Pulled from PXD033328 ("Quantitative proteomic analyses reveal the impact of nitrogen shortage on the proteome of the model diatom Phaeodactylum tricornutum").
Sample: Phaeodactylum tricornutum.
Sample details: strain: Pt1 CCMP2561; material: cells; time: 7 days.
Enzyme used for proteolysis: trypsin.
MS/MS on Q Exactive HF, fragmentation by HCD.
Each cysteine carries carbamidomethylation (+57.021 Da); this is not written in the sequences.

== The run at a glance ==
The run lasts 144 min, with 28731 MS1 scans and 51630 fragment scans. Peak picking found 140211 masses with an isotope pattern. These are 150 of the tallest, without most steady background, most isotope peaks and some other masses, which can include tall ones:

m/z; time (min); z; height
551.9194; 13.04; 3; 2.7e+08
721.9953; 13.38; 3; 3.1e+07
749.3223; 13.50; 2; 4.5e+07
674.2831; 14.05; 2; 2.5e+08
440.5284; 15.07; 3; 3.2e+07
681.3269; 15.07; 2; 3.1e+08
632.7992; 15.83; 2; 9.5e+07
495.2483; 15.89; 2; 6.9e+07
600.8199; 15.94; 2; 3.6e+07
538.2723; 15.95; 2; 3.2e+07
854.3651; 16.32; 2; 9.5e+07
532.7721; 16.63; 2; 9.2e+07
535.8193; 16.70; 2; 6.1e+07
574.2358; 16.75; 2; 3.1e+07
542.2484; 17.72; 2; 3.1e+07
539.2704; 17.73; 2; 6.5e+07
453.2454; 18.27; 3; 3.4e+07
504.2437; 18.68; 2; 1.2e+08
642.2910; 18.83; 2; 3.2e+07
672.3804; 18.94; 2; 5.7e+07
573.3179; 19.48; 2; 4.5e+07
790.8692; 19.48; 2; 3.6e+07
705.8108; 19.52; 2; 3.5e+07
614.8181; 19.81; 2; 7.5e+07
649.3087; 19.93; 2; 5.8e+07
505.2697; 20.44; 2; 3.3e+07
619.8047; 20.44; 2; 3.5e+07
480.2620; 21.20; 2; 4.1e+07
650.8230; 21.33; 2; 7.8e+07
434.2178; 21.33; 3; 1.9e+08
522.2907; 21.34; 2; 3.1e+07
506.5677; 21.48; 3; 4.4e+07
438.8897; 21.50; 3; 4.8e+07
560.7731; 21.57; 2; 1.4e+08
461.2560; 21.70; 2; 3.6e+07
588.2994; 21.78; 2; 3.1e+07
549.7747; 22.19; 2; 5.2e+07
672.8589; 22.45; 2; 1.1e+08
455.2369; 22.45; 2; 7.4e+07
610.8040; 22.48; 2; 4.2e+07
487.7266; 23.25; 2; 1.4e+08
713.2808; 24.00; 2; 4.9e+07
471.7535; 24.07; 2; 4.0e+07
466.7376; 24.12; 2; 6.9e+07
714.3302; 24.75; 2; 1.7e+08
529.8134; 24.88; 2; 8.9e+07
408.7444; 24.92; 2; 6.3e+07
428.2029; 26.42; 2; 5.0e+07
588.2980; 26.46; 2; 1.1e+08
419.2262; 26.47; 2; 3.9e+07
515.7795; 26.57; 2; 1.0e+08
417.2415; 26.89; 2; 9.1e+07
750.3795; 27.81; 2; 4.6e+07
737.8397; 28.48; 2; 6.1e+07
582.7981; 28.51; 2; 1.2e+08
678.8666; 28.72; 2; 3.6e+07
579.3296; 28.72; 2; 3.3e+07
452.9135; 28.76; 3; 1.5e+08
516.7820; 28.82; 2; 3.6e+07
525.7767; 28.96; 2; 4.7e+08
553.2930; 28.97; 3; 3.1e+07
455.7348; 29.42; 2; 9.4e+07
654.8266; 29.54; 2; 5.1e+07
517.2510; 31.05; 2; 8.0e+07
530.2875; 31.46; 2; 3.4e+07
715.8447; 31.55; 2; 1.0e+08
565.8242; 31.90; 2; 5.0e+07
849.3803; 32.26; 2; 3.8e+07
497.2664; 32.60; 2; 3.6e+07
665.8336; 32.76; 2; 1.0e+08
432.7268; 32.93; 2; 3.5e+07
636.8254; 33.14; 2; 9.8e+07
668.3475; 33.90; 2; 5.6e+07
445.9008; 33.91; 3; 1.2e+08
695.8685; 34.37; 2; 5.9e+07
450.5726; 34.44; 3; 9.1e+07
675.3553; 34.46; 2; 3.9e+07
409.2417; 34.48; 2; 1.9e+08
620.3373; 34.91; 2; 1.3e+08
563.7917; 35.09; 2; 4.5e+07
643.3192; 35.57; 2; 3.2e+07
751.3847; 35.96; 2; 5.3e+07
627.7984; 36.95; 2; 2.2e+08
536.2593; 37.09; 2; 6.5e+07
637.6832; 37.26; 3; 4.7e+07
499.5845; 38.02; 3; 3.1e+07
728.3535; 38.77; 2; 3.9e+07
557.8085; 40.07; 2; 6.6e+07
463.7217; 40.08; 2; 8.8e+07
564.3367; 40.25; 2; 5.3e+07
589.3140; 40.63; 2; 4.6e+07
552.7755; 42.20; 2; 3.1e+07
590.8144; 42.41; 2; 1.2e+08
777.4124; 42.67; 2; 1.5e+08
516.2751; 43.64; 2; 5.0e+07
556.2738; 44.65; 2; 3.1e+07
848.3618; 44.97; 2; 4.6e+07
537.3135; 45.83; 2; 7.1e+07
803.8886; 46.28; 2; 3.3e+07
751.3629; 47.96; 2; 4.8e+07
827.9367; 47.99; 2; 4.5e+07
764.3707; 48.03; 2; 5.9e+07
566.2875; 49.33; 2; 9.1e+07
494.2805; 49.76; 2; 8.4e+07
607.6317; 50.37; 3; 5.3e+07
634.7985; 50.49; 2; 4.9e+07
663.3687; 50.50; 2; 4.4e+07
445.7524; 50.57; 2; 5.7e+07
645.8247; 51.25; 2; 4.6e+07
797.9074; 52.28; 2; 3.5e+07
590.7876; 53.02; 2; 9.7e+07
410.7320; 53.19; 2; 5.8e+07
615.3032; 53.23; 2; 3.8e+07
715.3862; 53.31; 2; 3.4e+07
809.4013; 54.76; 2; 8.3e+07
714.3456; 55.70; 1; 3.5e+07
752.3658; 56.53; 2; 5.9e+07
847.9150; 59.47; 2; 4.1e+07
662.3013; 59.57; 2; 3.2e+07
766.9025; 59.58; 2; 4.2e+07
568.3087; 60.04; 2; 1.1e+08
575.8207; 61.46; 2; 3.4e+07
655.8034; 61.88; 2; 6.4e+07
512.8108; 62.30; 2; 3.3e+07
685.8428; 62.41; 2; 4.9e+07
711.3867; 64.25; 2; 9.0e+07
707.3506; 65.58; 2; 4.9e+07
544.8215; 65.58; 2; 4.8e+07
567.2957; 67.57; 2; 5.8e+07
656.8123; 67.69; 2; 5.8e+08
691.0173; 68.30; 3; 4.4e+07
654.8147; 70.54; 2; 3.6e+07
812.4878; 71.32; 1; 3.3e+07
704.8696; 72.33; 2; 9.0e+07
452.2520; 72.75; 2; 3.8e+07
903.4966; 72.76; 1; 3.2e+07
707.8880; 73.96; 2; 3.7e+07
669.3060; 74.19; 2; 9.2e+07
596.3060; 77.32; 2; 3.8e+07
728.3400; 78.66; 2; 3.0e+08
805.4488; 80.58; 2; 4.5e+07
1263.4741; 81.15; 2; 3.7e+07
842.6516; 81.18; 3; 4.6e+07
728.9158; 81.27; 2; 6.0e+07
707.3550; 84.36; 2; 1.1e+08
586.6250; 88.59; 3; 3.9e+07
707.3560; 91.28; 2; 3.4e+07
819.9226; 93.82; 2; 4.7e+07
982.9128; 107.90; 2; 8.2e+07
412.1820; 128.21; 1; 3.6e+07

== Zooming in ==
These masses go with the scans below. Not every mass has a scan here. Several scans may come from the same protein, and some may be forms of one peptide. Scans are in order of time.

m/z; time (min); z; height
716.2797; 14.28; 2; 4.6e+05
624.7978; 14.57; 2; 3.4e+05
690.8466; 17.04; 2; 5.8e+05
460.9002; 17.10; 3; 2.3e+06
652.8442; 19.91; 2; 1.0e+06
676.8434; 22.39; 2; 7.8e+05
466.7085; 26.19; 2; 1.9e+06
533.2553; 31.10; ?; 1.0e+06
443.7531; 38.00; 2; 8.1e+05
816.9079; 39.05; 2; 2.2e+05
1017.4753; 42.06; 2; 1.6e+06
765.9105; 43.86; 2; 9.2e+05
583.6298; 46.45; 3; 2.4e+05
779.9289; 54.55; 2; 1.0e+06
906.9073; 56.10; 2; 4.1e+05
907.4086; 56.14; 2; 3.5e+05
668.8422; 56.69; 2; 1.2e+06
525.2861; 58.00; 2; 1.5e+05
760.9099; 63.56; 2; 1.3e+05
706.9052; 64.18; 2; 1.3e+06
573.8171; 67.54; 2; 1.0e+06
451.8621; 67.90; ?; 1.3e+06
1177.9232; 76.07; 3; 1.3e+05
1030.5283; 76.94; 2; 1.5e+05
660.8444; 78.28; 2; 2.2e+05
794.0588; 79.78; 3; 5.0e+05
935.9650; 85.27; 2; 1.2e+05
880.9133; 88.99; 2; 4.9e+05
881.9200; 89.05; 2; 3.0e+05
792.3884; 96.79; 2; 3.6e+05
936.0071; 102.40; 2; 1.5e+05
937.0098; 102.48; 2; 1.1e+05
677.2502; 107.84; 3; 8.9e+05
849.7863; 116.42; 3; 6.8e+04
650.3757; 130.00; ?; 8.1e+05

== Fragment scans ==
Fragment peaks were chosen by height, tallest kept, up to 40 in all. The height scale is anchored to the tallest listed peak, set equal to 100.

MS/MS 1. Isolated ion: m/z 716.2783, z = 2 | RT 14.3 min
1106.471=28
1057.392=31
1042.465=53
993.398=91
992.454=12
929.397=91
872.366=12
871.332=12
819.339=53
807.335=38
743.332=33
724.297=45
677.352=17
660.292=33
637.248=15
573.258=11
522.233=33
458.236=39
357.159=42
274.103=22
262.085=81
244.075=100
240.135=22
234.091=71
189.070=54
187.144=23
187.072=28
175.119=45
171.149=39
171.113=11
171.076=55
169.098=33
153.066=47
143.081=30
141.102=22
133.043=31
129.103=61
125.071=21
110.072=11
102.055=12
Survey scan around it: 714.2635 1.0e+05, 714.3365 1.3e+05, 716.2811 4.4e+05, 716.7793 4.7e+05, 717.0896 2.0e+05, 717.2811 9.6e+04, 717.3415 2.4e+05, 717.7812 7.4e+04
Potential peptides:
* CTLGEM[Oxidation]SDAM[Oxidation]ER 0.99
Fragment annotation: [(175.119, "y1+"), (522.233, "y4+"), (724.297, "y6+"), (871.332, "y7+"), (1057.392, "y9+"), (262.085, "b2+"), (458.236, "y4-CH4SO+"), (573.258, "y5-CH4SO+"), (660.292, "y6-CH4SO+"), (807.335, "y7-CH4SO+"), (993.398, "y9-CH4SO+"), (244.075, "b2-H2O+"), (357.159, "b3-H2O+"), (133.043, "a1+"), (234.091, "a2+"), (274.103, "int SDA"), (102.055, "immonium E")]

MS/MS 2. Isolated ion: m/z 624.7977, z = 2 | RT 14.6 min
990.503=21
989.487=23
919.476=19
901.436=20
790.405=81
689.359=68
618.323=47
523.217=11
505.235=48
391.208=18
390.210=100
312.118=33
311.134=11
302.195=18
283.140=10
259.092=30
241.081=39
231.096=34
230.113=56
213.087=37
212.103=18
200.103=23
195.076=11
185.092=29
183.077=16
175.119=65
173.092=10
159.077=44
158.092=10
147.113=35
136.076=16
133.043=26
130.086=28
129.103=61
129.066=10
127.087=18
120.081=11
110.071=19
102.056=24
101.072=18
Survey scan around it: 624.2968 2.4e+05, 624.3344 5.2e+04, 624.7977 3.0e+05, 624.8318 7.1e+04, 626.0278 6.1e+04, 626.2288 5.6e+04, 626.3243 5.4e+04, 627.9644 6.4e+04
Potential peptides:
* EEAQTAIDSGAR isolated at M+1 0.99
Fragment annotation: [(175.119, "y1+"), (390.210, "y4+"), (505.235, "y5+"), (618.323, "y6+"), (689.359, "y7+"), (790.405, "y8+"), (259.092, "b2+"), (158.092, "y1-NH3+"), (901.436, "y9-NH3+"), (241.081, "b2-H2O+"), (312.118, "b3-H2O+"), (102.056, "a1+"), (231.096, "a2+"), (129.066, "int GA"), (173.092, "int TA"), (200.103, "int AQ"), (212.103, "int QT-H2O"), (230.113, "int QT"), (101.072, "immonium Q")]

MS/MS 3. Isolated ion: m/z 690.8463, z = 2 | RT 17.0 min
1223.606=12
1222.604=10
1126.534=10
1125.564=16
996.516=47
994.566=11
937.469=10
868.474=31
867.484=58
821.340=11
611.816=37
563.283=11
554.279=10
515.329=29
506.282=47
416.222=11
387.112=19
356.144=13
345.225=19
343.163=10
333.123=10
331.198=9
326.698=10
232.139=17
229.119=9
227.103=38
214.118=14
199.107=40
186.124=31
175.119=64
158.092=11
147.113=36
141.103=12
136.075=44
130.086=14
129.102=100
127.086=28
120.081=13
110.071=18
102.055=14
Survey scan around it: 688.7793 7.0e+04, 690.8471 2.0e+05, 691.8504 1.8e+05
Potential peptides:
* GTPEEGGTHGIIGR 0.99
Fragment annotation: [(175.119, "y1+"), (232.139, "y2+"), (345.225, "y3+"), (515.329, "y5+"), (867.484, "y9+"), (996.516, "y10+"), (1125.564, "y11+"), (563.283, "y11++"), (1222.604, "y12+"), (611.816, "y12++"), (158.092, "y1-NH3+"), (554.279, "y11-H2O++"), (356.144, "int PEE"), (102.055, "immonium E"), (110.071, "immonium H"), (1223.606, "y12+ isotope")]

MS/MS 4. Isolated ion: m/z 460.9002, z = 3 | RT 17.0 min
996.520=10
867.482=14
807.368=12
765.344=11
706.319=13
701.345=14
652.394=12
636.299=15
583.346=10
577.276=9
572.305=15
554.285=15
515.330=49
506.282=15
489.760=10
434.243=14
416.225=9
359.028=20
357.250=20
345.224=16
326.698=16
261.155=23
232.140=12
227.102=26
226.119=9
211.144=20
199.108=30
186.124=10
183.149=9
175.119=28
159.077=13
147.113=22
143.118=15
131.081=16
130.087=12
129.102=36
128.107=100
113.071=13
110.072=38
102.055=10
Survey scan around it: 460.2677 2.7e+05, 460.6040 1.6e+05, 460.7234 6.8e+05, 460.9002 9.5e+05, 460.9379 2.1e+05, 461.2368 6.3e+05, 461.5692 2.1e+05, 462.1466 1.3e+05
Same neutral mass as scan 3, at another charge and at about the same time. Shared peaks include scan 3's y1+, y2+, y3+, y5+, y9+ and y10+.
Potential peptides:
* GTPEEGGTHGIIGR 0.99
Fragment annotation: [(175.119, "y1+"), (232.140, "y2+"), (345.224, "y3+"), (515.330, "y5+"), (652.394, "y6+"), (326.698, "y6++"), (867.482, "y9+"), (434.243, "y9++"), (996.520, "y10+"), (159.077, "b2+"), (489.760, "y10-H2O++"), (554.285, "y11-H2O++"), (131.081, "a2+"), (102.055, "immonium E"), (110.072, "immonium H")]

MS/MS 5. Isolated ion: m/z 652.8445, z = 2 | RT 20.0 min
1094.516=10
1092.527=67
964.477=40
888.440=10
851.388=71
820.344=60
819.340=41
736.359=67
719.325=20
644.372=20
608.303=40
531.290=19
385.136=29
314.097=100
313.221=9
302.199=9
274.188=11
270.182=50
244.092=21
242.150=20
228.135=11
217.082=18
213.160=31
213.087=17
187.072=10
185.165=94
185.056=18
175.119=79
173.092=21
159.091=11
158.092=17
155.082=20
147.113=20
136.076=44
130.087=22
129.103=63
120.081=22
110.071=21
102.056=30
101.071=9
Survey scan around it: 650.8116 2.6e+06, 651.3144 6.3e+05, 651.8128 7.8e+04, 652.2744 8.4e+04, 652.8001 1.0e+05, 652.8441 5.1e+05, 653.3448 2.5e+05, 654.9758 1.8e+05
Potential peptides:
* LVGAIDQGTSSTR 0.99
Fragment annotation: [(175.119, "y1+"), (608.303, "y6+"), (736.359, "y7+"), (851.388, "y8+"), (964.477, "y9+"), (1092.527, "y11+"), (213.160, "b2+"), (270.182, "b3+"), (158.092, "y1-NH3+"), (719.325, "y7-NH3+"), (185.165, "a2+"), (228.135, "int VGA"), (242.150, "int GAI"), (244.092, "int DQ"), (101.071, "immonium Q")]

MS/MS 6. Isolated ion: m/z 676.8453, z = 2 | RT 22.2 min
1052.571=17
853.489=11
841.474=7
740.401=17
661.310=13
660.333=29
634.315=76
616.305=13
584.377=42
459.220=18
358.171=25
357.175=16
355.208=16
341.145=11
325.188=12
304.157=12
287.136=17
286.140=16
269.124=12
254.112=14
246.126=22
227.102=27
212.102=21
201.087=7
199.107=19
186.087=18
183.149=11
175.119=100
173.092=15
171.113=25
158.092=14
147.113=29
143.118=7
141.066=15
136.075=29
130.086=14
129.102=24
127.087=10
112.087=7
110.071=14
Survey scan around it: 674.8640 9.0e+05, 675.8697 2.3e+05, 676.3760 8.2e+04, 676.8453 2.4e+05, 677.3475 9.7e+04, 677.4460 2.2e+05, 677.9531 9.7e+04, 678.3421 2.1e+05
Potential peptides:
* GGADPNEQPGGIIK 0.90
Fragment annotation: [(147.113, "y1+"), (584.377, "y6+"), (841.474, "y8+"), (1052.571, "y10+"), (186.087, "b3+"), (129.102, "y1-H2O+"), (130.086, "y1-NH3+"), (158.092, "a3+")]

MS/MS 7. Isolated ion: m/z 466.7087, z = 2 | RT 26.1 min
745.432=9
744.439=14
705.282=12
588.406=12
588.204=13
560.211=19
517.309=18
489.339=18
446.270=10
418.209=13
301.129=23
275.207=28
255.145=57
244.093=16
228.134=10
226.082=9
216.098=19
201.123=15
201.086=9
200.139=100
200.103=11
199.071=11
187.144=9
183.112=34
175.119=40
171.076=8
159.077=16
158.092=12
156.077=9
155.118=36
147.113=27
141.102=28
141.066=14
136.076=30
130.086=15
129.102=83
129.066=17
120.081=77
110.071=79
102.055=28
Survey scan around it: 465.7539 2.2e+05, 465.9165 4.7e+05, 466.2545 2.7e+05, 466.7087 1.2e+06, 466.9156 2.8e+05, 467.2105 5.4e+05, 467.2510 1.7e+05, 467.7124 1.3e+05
Potential peptides:
* NIDGDYHV 0.90
Fragment annotation: [(255.145, "y2+"), (418.209, "y3+"), (705.282, "y6+"), (228.134, "b2+"), (200.139, "a2+"), (110.071, "immonium H"), (136.076, "immonium Y")]

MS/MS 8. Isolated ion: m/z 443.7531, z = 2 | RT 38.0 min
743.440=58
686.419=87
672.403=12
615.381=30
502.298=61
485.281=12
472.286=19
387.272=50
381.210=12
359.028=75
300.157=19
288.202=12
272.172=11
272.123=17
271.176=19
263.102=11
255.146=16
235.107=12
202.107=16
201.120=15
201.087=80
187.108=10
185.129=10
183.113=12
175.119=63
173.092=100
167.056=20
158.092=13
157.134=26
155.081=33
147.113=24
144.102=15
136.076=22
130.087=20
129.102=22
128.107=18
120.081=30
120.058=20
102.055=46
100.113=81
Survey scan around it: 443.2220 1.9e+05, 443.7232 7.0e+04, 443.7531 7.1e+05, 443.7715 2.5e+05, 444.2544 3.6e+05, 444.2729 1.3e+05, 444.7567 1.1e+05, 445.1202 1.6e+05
Potential peptides:
* AEAIDVLR 0.99
Fragment annotation: [(175.119, "y1+"), (288.202, "y2+"), (387.272, "y3+"), (502.298, "y4+"), (615.381, "y5+"), (686.419, "y6+"), (201.087, "b2+"), (272.123, "b3+"), (158.092, "y1-NH3+"), (271.176, "y2-NH3+"), (173.092, "a2+"), (157.134, "int AI-CO"), (185.129, "int AI"), (300.157, "int AID"), (102.055, "immonium E")]

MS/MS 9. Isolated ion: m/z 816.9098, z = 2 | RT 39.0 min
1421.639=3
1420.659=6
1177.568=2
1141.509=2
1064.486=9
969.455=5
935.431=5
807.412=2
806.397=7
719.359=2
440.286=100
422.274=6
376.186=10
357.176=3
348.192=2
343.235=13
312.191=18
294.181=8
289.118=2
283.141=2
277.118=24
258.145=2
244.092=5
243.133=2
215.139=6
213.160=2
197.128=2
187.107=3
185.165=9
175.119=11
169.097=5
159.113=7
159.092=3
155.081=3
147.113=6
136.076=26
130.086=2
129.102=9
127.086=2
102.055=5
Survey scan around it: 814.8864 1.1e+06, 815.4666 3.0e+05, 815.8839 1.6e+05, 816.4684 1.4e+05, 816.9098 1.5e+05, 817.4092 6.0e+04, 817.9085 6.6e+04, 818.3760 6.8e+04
Potential peptides:
* VIGDAIEESSGGEITR 0.90
Fragment annotation: [(175.119, "y1+"), (719.359, "y7+"), (806.397, "y8+"), (935.431, "y9+"), (1064.486, "y10+"), (1177.568, "y11+"), (1420.659, "y14+"), (213.160, "b2+"), (185.165, "a2+"), (102.055, "immonium E")]

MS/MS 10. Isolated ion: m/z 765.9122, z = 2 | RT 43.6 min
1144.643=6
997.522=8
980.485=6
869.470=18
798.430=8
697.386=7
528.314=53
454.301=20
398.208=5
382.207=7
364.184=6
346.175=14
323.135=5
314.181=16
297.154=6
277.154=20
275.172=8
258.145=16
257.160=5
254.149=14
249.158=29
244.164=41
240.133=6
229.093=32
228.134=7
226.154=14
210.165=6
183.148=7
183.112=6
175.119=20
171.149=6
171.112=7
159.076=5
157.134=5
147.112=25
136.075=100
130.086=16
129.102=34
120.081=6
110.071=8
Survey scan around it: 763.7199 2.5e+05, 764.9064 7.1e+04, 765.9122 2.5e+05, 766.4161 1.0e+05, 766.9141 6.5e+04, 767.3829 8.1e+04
Potential peptides:
* YLSAVQATGGEPLPK 0.99
Fragment annotation: [(147.112, "y1+"), (244.164, "y2+"), (454.301, "y4+"), (697.386, "y7+"), (798.430, "y8+"), (869.470, "y9+"), (997.522, "y10+"), (277.154, "b2+"), (364.184, "b3+"), (129.102, "y1-H2O+"), (130.086, "y1-NH3+"), (226.154, "y2-H2O+"), (346.175, "b3-H2O+"), (249.158, "a2+"), (159.076, "int SA"), (171.112, "int AV"), (228.134, "int VQ"), (240.133, "int SAV-H2O"), (258.145, "int SAV"), (136.075, "immonium Y")]

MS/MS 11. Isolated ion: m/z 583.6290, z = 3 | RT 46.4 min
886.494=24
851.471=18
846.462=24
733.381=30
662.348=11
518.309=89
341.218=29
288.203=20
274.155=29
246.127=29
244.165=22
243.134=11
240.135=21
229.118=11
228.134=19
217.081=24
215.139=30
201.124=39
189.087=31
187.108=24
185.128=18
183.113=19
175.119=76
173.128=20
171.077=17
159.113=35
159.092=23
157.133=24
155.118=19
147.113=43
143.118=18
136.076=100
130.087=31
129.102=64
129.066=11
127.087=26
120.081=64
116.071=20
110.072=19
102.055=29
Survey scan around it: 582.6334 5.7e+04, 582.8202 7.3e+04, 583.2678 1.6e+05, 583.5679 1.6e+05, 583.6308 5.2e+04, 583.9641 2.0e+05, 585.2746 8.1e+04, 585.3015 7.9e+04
Potential peptides:
* LSEEM[Oxidation]EKAEAIDVLR 0.90
Fragment annotation: [(175.119, "y1+"), (288.203, "y2+"), (886.494, "y8+"), (201.124, "b2+"), (183.113, "b2-H2O+"), (173.128, "a2+"), (102.055, "immonium E")]

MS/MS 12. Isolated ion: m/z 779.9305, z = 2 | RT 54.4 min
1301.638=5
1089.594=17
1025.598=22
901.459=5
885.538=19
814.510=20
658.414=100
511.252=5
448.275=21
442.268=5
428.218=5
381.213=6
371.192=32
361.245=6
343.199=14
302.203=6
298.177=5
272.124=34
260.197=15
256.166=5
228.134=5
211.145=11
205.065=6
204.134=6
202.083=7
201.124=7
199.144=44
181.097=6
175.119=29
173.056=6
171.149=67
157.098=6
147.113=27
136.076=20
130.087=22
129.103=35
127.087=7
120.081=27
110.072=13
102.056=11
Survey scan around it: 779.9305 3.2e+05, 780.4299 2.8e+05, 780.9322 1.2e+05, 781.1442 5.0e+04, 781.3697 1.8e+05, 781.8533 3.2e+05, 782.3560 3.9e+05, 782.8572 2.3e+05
Potential peptides:
* VVGDVGM[Oxidation]AGVPISTLK 0.99
Fragment annotation: [(147.113, "y1+"), (260.197, "y2+"), (361.245, "y3+"), (448.275, "y4+"), (658.414, "y6+"), (814.510, "y8+"), (885.538, "y9+"), (1089.594, "y11+"), (199.144, "b2+"), (256.166, "b3+"), (371.192, "b4+"), (901.459, "b10+"), (129.103, "y1-H2O+"), (130.087, "y1-NH3+"), (1025.598, "y11-CH4SO+"), (171.149, "a2+"), (343.199, "a4+"), (157.098, "int VG"), (173.056, "int GD"), (201.124, "int IS"), (205.065, "int GM[Oxidation]"), (211.145, "int PI"), (228.134, "int AGV"), (272.124, "int VGD"), (298.177, "int PIS")]

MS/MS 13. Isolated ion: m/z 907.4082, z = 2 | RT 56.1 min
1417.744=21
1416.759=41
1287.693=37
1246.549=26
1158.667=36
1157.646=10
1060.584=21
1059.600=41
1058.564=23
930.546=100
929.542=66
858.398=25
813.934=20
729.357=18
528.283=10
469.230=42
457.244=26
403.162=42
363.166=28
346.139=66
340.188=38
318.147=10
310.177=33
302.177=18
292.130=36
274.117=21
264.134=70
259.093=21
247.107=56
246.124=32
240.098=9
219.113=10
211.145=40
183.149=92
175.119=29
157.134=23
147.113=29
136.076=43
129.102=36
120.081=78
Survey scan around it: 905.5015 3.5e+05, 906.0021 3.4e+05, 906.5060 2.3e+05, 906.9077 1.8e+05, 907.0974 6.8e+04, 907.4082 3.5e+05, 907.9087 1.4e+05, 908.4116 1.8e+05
Potential peptides:
* QYAGFSTAEESNAFYK isolated at M+1 0.99
Fragment annotation: [(147.113, "y1+"), (310.177, "y2+"), (457.244, "y3+"), (528.283, "y4+"), (729.357, "y6+"), (858.398, "y7+"), (1246.549, "y11+"), (292.130, "b2+"), (363.166, "b3+"), (129.102, "y1-H2O+"), (274.117, "b2-H2O+"), (346.139, "b3-NH3+"), (403.162, "b4-NH3+"), (264.134, "a2+"), (120.081, "immonium F"), (136.076, "immonium Y")]

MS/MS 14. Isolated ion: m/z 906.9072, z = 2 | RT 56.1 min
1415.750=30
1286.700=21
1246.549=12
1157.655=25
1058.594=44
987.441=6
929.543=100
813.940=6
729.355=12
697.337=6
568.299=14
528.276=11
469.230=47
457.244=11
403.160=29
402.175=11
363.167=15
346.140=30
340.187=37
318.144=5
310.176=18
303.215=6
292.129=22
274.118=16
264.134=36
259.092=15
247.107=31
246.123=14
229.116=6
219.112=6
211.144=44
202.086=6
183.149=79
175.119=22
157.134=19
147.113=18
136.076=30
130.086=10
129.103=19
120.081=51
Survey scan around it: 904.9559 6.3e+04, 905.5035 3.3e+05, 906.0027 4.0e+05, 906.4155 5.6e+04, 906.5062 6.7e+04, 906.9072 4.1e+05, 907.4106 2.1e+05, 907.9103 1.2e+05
Potential peptides:
* QYAGFSTAEESNAFYK 0.99
Fragment annotation: [(147.113, "y1+"), (310.176, "y2+"), (457.244, "y3+"), (528.276, "y4+"), (729.355, "y6+"), (987.441, "y8+"), (1246.549, "y11+"), (292.129, "b2+"), (363.167, "b3+"), (129.103, "y1-H2O+"), (130.086, "y1-NH3+"), (274.118, "b2-H2O+"), (346.140, "b3-NH3+"), (402.175, "b4-H2O+"), (403.160, "b4-NH3+"), (264.134, "a2+"), (120.081, "immonium F"), (136.076, "immonium Y")]

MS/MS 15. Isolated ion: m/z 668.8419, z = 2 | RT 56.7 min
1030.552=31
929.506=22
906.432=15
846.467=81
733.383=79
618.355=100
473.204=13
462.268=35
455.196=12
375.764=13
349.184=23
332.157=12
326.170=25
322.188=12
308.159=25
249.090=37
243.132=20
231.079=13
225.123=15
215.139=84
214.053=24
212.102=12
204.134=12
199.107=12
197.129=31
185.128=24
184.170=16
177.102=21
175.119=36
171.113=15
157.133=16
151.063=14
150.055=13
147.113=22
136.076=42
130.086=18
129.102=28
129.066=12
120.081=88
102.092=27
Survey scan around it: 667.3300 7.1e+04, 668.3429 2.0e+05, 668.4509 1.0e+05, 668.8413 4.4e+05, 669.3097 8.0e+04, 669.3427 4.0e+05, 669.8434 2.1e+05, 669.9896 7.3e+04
Potential peptides:
* EITM[Oxidation]LDGVLSSR 0.99
Fragment annotation: [(175.119, "y1+"), (349.184, "y3+"), (462.268, "y4+"), (618.355, "y6+"), (733.383, "y7+"), (846.467, "y8+"), (243.132, "b2+"), (332.157, "y3-NH3+"), (929.506, "y9-CH4SO+"), (1030.552, "y10-CH4SO+"), (225.123, "b2-H2O+"), (326.170, "b3-H2O+"), (473.204, "b4-H2O+"), (215.139, "a2+"), (231.079, "int TM[Oxidation]-H2O"), (249.090, "int TM[Oxidation]")]

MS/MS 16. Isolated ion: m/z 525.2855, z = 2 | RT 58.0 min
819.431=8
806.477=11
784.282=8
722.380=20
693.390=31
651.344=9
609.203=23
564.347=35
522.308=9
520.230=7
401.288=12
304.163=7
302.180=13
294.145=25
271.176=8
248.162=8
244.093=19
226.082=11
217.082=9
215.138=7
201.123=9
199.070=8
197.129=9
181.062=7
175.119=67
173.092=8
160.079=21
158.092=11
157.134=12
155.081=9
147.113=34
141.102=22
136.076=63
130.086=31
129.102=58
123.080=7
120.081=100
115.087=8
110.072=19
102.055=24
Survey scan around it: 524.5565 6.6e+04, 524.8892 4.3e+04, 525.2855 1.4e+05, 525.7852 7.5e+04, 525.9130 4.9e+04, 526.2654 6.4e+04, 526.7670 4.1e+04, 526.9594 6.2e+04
Potential peptides:
* ENLEYLIR 0.99
Fragment annotation: [(175.119, "y1+"), (401.288, "y3+"), (564.347, "y4+"), (693.390, "y5+"), (806.477, "y6+"), (244.093, "b2+"), (158.092, "y1-NH3+"), (271.176, "y2-NH3+"), (226.082, "b2-H2O+"), (102.055, "a1+"), (136.076, "immonium Y")]

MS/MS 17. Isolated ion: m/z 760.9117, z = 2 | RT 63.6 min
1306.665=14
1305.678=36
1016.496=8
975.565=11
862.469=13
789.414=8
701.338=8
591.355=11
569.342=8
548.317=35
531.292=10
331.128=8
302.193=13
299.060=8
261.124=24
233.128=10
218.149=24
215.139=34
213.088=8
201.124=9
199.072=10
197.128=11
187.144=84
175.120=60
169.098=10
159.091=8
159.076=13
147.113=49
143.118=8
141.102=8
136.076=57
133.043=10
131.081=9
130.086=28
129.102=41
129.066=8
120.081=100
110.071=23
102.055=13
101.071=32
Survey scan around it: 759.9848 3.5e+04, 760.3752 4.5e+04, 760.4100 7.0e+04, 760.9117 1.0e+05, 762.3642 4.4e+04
Potential peptides:
* TITGGDLTNVPLYR isolated at M+1 0.85
Fragment annotation: [(175.120, "y1+"), (548.317, "y4+"), (862.469, "y7+"), (975.565, "y8+"), (1305.678, "y12+"), (215.139, "b2+"), (531.292, "y4-NH3+"), (197.128, "b2-H2O+"), (187.144, "a2+"), (136.076, "immonium Y")]

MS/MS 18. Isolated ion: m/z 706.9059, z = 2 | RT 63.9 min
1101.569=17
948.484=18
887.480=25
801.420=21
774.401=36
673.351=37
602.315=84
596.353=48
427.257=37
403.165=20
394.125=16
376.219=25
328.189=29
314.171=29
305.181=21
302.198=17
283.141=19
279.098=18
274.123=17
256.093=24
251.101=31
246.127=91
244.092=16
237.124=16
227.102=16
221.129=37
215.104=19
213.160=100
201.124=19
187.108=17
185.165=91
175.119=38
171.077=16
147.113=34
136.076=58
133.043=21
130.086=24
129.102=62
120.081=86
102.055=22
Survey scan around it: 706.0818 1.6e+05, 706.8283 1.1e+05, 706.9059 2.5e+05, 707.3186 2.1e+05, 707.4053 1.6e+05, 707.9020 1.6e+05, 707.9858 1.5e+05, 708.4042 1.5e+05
Potential peptides:
* VLVDVLTAPEATGK 0.99
Fragment annotation: [(147.113, "y1+"), (305.181, "y3+"), (376.219, "y4+"), (602.315, "y6+"), (673.351, "y7+"), (774.401, "y8+"), (887.480, "y9+"), (1101.569, "y11+"), (213.160, "b2+"), (427.257, "b4+"), (129.102, "y1-H2O+"), (130.086, "y1-NH3+"), (187.108, "y2-NH3+"), (185.165, "a2+"), (314.171, "int VDV"), (328.189, "int LVD"), (102.055, "immonium E")]

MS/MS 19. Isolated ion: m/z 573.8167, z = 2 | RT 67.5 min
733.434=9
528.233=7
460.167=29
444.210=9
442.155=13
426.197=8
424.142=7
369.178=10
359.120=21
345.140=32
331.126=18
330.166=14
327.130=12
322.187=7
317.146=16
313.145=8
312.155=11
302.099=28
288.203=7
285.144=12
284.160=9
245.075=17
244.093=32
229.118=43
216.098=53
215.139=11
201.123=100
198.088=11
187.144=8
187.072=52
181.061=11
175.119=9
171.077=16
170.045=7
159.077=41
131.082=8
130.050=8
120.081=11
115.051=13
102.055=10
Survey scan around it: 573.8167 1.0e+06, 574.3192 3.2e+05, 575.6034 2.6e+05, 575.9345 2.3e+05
Potential peptides:
* QDAVLLNFAR 0.60
Fragment annotation: [(175.119, "y1+"), (733.434, "y6+"), (244.093, "b2+"), (216.098, "a2+"), (120.081, "immonium F")]

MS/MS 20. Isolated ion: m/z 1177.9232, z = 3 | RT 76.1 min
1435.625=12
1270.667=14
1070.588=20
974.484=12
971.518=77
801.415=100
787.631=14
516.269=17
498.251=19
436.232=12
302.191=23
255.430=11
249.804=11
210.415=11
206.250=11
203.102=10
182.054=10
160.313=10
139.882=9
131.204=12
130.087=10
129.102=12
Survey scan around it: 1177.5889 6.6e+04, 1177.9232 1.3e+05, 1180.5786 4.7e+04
Potential peptides:
* TTIEAIAAVQGGTQSLHTNSYDEAVGLPTQQTAR isolated at M+3 0.35
* TTIEAIAAVQGGTQSLHTN[Deamidated]SYDEAVGLPTQQTAR isolated at M+2 0.15
Fragment annotation (best match): [(801.415, "y7+"), (971.518, "y9+"), (1070.588, "y10+"), (1270.667, "y12+"), (203.102, "b2+"), (516.269, "b5+"), (498.251, "b5-H2O+")]

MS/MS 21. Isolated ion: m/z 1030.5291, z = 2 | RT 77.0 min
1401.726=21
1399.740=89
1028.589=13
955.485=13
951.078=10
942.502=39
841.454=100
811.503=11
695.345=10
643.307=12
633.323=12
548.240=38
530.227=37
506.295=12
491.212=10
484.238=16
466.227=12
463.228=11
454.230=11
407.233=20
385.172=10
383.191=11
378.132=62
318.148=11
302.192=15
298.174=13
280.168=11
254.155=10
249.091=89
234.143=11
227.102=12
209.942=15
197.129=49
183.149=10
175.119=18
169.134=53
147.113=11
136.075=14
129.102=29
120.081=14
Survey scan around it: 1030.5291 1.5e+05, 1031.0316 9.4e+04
Potential peptides:
* M[Oxidation]TEIGIPVFNTPGANANAVK 0.55
* M[Oxidation]TELGIPVFNTPGANANAVK 0.35
Fragment annotation (best match): [(147.113, "y1+"), (841.454, "y9+"), (942.502, "y10+"), (1399.740, "y14+"), (249.091, "b2+"), (378.132, "b3+"), (491.212, "b4+"), (548.240, "b5+"), (129.102, "y1-H2O+"), (484.238, "b5-CH4SO+"), (530.227, "b5-H2O+"), (643.307, "b6-H2O+"), (169.134, "int PV-CO"), (197.129, "int PV"), (120.081, "immonium F")]

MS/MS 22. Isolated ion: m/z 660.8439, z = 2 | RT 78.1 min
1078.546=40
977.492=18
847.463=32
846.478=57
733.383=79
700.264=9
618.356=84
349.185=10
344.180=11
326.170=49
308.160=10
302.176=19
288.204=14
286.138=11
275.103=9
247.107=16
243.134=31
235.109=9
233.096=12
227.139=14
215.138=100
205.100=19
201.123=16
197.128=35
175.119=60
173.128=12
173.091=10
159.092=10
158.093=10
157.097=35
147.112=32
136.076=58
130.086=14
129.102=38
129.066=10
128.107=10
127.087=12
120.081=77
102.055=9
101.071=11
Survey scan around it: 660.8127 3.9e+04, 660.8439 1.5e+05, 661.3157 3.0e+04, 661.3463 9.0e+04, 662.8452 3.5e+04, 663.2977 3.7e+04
Relative to scan 15, the neutral mass is about 16.00 Da lighter. Shared peaks include that scan's b2+, y1+, y3+, y6+, y7+ and y8+.
Potential peptides:
* EITMLDGVLSSR 0.99
Fragment annotation: [(175.119, "y1+"), (349.185, "y3+"), (618.356, "y6+"), (733.383, "y7+"), (846.478, "y8+"), (977.492, "y9+"), (1078.546, "y10+"), (243.134, "b2+"), (344.180, "b3+"), (158.093, "y1-NH3+"), (326.170, "b3-H2O+"), (102.055, "a1+"), (215.138, "a2+"), (129.102, "int GV-CO"), (157.097, "int GV"), (173.128, "int LS-CO"), (201.123, "int LS"), (205.100, "int TM-CO"), (233.096, "int TM"), (286.138, "int LDG")]

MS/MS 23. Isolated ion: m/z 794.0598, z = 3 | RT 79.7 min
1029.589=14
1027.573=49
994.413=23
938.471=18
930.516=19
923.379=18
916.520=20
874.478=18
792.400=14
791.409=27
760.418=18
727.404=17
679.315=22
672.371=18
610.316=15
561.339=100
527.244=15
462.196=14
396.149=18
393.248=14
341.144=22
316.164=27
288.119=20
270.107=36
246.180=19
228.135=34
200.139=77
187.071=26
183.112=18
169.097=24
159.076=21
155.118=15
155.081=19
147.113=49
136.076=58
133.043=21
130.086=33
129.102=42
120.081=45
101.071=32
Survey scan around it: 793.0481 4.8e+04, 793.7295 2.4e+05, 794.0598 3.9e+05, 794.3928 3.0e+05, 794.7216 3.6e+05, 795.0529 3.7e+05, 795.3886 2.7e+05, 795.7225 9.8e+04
Potential peptides:
* DATALGM[Oxidation]NVQGYDPGLNVESALK isolated at M+1 0.85
Fragment annotation: [(147.113, "y1+"), (760.418, "y7+"), (930.516, "y9+"), (1027.573, "y10+"), (187.071, "b2+"), (288.119, "b3+"), (129.102, "y1-H2O+"), (130.086, "y1-NH3+"), (270.107, "b3-H2O+"), (341.144, "b4-H2O+"), (159.076, "a2+"), (610.316, "int PGLNVE"), (101.071, "immonium Q"), (136.076, "immonium Y")]

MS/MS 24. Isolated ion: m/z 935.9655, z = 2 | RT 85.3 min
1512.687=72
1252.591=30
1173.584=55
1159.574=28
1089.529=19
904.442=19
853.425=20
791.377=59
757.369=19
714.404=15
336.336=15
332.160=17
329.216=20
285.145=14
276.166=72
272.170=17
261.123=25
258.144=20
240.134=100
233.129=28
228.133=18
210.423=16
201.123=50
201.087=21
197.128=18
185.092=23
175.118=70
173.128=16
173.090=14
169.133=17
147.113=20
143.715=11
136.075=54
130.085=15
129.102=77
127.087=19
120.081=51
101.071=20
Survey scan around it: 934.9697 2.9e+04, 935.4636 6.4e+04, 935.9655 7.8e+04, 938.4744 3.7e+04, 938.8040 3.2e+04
Potential peptides:
* VTGVPYYNAIVWDDTR isolated at M+2 0.99
Fragment annotation: [(175.118, "y1+"), (276.166, "y2+"), (904.442, "y7+"), (1089.529, "y9+"), (1252.591, "y10+"), (201.123, "b2+"), (258.144, "b3+"), (240.134, "b3-H2O+"), (173.128, "a2+"), (169.133, "int VP-CO"), (197.128, "int VP"), (233.129, "int PY-CO"), (261.123, "int PY"), (136.075, "immonium Y")]

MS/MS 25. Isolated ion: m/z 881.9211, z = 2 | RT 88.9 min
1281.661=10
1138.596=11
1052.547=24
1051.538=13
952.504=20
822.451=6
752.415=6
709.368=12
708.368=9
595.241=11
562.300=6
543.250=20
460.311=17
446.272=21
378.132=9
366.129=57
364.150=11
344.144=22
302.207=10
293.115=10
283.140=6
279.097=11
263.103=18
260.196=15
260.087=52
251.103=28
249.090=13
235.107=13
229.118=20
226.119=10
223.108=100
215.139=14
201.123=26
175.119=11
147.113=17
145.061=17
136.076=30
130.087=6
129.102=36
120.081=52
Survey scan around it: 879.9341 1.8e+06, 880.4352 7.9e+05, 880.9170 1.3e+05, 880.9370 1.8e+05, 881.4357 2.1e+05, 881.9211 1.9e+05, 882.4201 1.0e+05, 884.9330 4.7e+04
Potential peptides:
* SGDFDTSVAEYESILK isolated at M+2 0.99
Fragment annotation: [(147.113, "y1+"), (260.196, "y2+"), (460.311, "y4+"), (752.415, "y6+"), (952.504, "y8+"), (1138.596, "y10+"), (145.061, "b2+"), (260.087, "b3+"), (129.102, "y1-H2O+"), (130.087, "y1-NH3+"), (364.150, "int FDT"), (378.132, "int DFD"), (120.081, "immonium F"), (136.076, "immonium Y")]

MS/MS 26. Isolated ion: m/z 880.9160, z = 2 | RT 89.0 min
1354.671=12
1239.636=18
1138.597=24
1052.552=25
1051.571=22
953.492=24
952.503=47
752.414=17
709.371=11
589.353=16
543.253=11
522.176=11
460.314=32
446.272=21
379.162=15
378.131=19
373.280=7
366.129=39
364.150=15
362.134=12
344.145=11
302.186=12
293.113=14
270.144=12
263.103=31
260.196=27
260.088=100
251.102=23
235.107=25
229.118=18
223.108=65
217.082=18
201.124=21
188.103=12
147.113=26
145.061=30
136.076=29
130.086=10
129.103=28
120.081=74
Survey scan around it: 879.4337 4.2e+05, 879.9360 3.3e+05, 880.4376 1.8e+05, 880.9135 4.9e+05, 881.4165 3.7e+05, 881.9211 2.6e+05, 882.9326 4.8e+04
Potential peptides:
* SGDFDTSVAEYESILK 0.99
Fragment annotation: [(147.113, "y1+"), (260.196, "y2+"), (373.280, "y3+"), (460.314, "y4+"), (589.353, "y5+"), (752.414, "y6+"), (952.503, "y8+"), (1051.571, "y9+"), (1138.597, "y10+"), (1239.636, "y11+"), (1354.671, "y12+"), (145.061, "b2+"), (260.088, "b3+"), (522.176, "b5+"), (129.103, "y1-H2O+"), (130.086, "y1-NH3+"), (201.124, "int SI"), (217.082, "int DT"), (235.107, "int DF-CO"), (263.103, "int DF"), (293.113, "int EY"), (364.150, "int FDT"), (378.131, "int DFD"), (120.081, "immonium F"), (136.076, "immonium Y")]

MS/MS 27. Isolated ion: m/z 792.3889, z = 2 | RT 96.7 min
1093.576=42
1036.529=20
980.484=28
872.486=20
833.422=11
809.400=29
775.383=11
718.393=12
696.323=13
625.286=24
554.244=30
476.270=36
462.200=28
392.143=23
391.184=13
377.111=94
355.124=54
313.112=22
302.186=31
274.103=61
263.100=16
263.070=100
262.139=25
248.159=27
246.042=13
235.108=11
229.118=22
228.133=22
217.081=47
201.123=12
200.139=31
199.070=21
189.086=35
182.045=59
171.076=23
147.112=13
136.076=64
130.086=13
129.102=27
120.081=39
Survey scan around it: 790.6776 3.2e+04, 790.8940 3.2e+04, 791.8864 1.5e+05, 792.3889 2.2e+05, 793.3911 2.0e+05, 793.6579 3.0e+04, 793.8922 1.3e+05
Potential peptides:
* DM[Oxidation]NILFDEIDLTK isolated at M+1 0.99
Fragment annotation: [(147.112, "y1+"), (248.159, "y2+"), (476.270, "y4+"), (718.393, "y6+"), (833.422, "y7+"), (980.484, "y8+"), (1093.576, "y9+"), (263.070, "b2+"), (377.111, "b3+"), (129.102, "y1-H2O+"), (130.086, "y1-NH3+"), (199.070, "b2-CH4SO+"), (313.112, "b3-CH4SO+"), (392.143, "int FDE"), (120.081, "immonium F")]

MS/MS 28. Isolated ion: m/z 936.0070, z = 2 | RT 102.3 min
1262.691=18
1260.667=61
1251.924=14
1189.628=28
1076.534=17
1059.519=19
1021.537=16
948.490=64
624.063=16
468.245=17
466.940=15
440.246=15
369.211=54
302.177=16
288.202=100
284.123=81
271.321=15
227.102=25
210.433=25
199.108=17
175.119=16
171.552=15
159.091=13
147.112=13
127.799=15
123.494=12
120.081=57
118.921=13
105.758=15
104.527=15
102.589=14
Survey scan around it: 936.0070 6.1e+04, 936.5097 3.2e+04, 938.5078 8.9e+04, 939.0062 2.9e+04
Potential peptides:
* LTPEGIAIQPVYWDLR 0.90
Fragment annotation: [(175.119, "y1+"), (288.202, "y2+"), (948.490, "y7+"), (1076.534, "y8+"), (1189.628, "y9+"), (1260.667, "y10+"), (1059.519, "y8-NH3+"), (284.123, "int PEG"), (468.245, "int PEGIA"), (159.091, "immonium W")]

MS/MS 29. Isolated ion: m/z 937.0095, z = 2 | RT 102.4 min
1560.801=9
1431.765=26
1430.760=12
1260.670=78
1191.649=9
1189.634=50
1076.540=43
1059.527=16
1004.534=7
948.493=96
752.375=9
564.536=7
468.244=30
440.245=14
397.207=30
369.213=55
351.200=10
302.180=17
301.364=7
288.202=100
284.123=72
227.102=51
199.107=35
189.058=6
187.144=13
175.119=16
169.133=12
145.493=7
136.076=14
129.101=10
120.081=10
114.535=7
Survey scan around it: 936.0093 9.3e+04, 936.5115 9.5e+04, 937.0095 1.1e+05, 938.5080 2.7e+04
Potential peptides:
* LTPEGIAIQPVYWDLR isolated at M+2 0.99
Fragment annotation: [(175.119, "y1+"), (288.202, "y2+"), (752.375, "y5+"), (948.493, "y7+"), (1076.540, "y8+"), (1189.634, "y9+"), (1260.670, "y10+"), (1430.760, "y12+"), (1059.527, "y8-NH3+"), (187.144, "a2+"), (199.107, "int TP"), (227.102, "int PE"), (284.123, "int PEG"), (397.207, "int PEGI"), (468.244, "int PEGIA"), (136.076, "immonium Y"), (1431.765, "y12+ isotope")]

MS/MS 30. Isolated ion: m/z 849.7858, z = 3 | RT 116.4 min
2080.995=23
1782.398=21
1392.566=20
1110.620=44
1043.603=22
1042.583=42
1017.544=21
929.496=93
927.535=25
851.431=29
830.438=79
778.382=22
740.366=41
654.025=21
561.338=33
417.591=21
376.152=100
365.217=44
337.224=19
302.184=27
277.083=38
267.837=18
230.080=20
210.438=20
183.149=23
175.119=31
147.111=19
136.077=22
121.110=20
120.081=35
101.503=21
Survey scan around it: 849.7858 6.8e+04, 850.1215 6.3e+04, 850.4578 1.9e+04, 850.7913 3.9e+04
Potential peptides:
* M[Oxidation]EVPGPLPVINNDLIVDELQVAR 0.90
Fragment annotation: [(175.119, "y1+"), (830.438, "y7+"), (929.496, "y8+"), (1042.583, "y9+"), (277.083, "b2+"), (376.152, "b3+"), (740.366, "b7+"), (365.217, "int PGPL"), (561.338, "int PGPLPV")]

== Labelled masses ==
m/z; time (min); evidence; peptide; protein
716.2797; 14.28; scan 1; CTLGEM[Oxidation]SDAM[Oxidation]ER; Methylmalonyl-coa mutase (B7FX73)
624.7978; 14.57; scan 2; EEAQTAIDSGAR isolated at M+1; indole-3-glycerol-phosphate synthase (A0A8J9X990)
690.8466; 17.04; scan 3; GTPEEGGTHGIIGR; phosphoglycerate dehydrogenase (B7FY73)
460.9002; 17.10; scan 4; GTPEEGGTHGIIGR; phosphoglycerate dehydrogenase (B7FY73)
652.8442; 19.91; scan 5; LVGAIDQGTSSTR; glycerol kinase (A0A8J9SF70)
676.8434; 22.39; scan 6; GGADPNEQPGGIIK; indole-3-glycerol-phosphate synthase (A0A8J9X990)
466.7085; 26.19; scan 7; NIDGDYHV; phosphoglycerate dehydrogenase (B7FY73)
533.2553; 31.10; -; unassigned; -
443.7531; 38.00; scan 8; AEAIDVLR; Methylmalonyl-coa mutase (B7FX73)
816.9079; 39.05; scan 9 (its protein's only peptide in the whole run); VIGDAIEESSGGEITR; Uncharacterized protein (B7FRT7) (rests on one peptide)
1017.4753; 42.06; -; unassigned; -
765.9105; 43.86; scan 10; YLSAVQATGGEPLPK; NAD(P)-binding domain-containing protein (A0A8J9WZL5)
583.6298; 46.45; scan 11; LSEEM[Oxidation]EKAEAIDVLR; Methylmalonyl-coa mutase (B7FX73)
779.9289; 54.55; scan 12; VVGDVGM[Oxidation]AGVPISTLK; Methylmalonyl-coa mutase (B7FX73)
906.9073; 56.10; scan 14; QYAGFSTAEESNAFYK; Methylmalonyl-coa mutase (B7FX73)
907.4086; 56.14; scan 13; QYAGFSTAEESNAFYK isolated at M+1; Methylmalonyl-coa mutase (B7FX73)
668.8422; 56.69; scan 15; EITM[Oxidation]LDGVLSSR; phosphoglycerate dehydrogenase (B7FY73)
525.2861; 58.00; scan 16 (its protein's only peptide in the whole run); ENLEYLIR; YCII-related domain-containing protein (B5Y595) (rests on one peptide)
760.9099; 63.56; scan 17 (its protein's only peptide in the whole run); TITGGDLTNVPLYR isolated at M+1; YCII-related domain-containing protein (B5Y595) (rests on one peptide)
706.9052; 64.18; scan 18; VLVDVLTAPEATGK; NAD(P)-binding domain-containing protein (A0A8J9WZL5)
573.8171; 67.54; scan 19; QDAVLLNFAR (uncertain); phosphoglycerate dehydrogenase (B7FY73), if the peptide is right
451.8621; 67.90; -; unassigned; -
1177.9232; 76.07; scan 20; TTIEAIAAVQGGTQSLHTNSYDEAVGLPTQQTAR isolated at M+3 (only a guess); Methylmalonyl-coa mutase (B7FX73), if the peptide is right
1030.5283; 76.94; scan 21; M[Oxidation]TEIGIPVFNTPGANANAVK (I or L uncertain); phosphoglycerate dehydrogenase (B7FY73)
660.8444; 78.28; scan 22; EITMLDGVLSSR; phosphoglycerate dehydrogenase (B7FY73)
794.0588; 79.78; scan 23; DATALGM[Oxidation]NVQGYDPGLNVESALK isolated at M+1; phosphoglycerate dehydrogenase (B7FY73)
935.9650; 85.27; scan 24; VTGVPYYNAIVWDDTR isolated at M+2; glycerol kinase (A0A8J9SF70)
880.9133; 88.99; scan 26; SGDFDTSVAEYESILK; Methylmalonyl-coa mutase (B7FX73)
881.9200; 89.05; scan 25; SGDFDTSVAEYESILK isolated at M+2; Methylmalonyl-coa mutase (B7FX73)
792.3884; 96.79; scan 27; DM[Oxidation]NILFDEIDLTK isolated at M+1; Methylmalonyl-coa mutase (B7FX73)
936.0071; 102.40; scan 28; LTPEGIAIQPVYWDLR; Methylmalonyl-coa mutase (B7FX73)
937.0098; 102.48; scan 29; LTPEGIAIQPVYWDLR isolated at M+2; Methylmalonyl-coa mutase (B7FX73)
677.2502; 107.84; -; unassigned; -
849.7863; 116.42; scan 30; M[Oxidation]EVPGPLPVINNDLIVDELQVAR; indole-3-glycerol-phosphate synthase (A0A8J9X990)
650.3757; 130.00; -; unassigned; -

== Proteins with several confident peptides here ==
- Scans 1, 8, 11, 12, 13, 14, 25, 26, 27, 28 and 29: 8 peptides of Methylmalonyl-coa mutase (PHATRDRAFT_51830, B7FX73). These scans cover residues 6-21, 51-66, 95-123, 444-458, 522-533 and 559-574 of its 719 residues. Scan 20 may belong here too.
- Scans 2, 6 and 30: 3 peptides of indole-3-glycerol-phosphate synthase (PTTT1_LOCUS53522, A0A8J9X990). These scans cover residues 190-212, 255-266 and 334-347 of its 379 residues.
- Scans 3, 4, 7, 15, 21, 22 and 23: 5 peptides of phosphoglycerate dehydrogenase (PHATRDRAFT_27166, B7FY73). These scans cover residues 122-141, 207-229, 259-272, 440-451 and 464-471 of its 471 residues. Scan 19 may belong here too.
- Scans 5 and 24: 2 peptides of glycerol kinase (PTTT1_LOCUS44044, A0A8J9SF70). These scans cover residues 6-18 and 97-112 of its 548 residues.
- Scans 10 and 18: 2 peptides of NAD(P)-binding domain-containing protein (PTTT1_LOCUS2834, A0A8J9WZL5). These scans cover residues 164-178 and 272-285 of its 372 residues.
- Scans 16 and 17: 2 peptides of YCII-related domain-containing protein (PHATR_44072, B5Y595). These scans cover residues 192-205 and 247-254 of its 360 residues.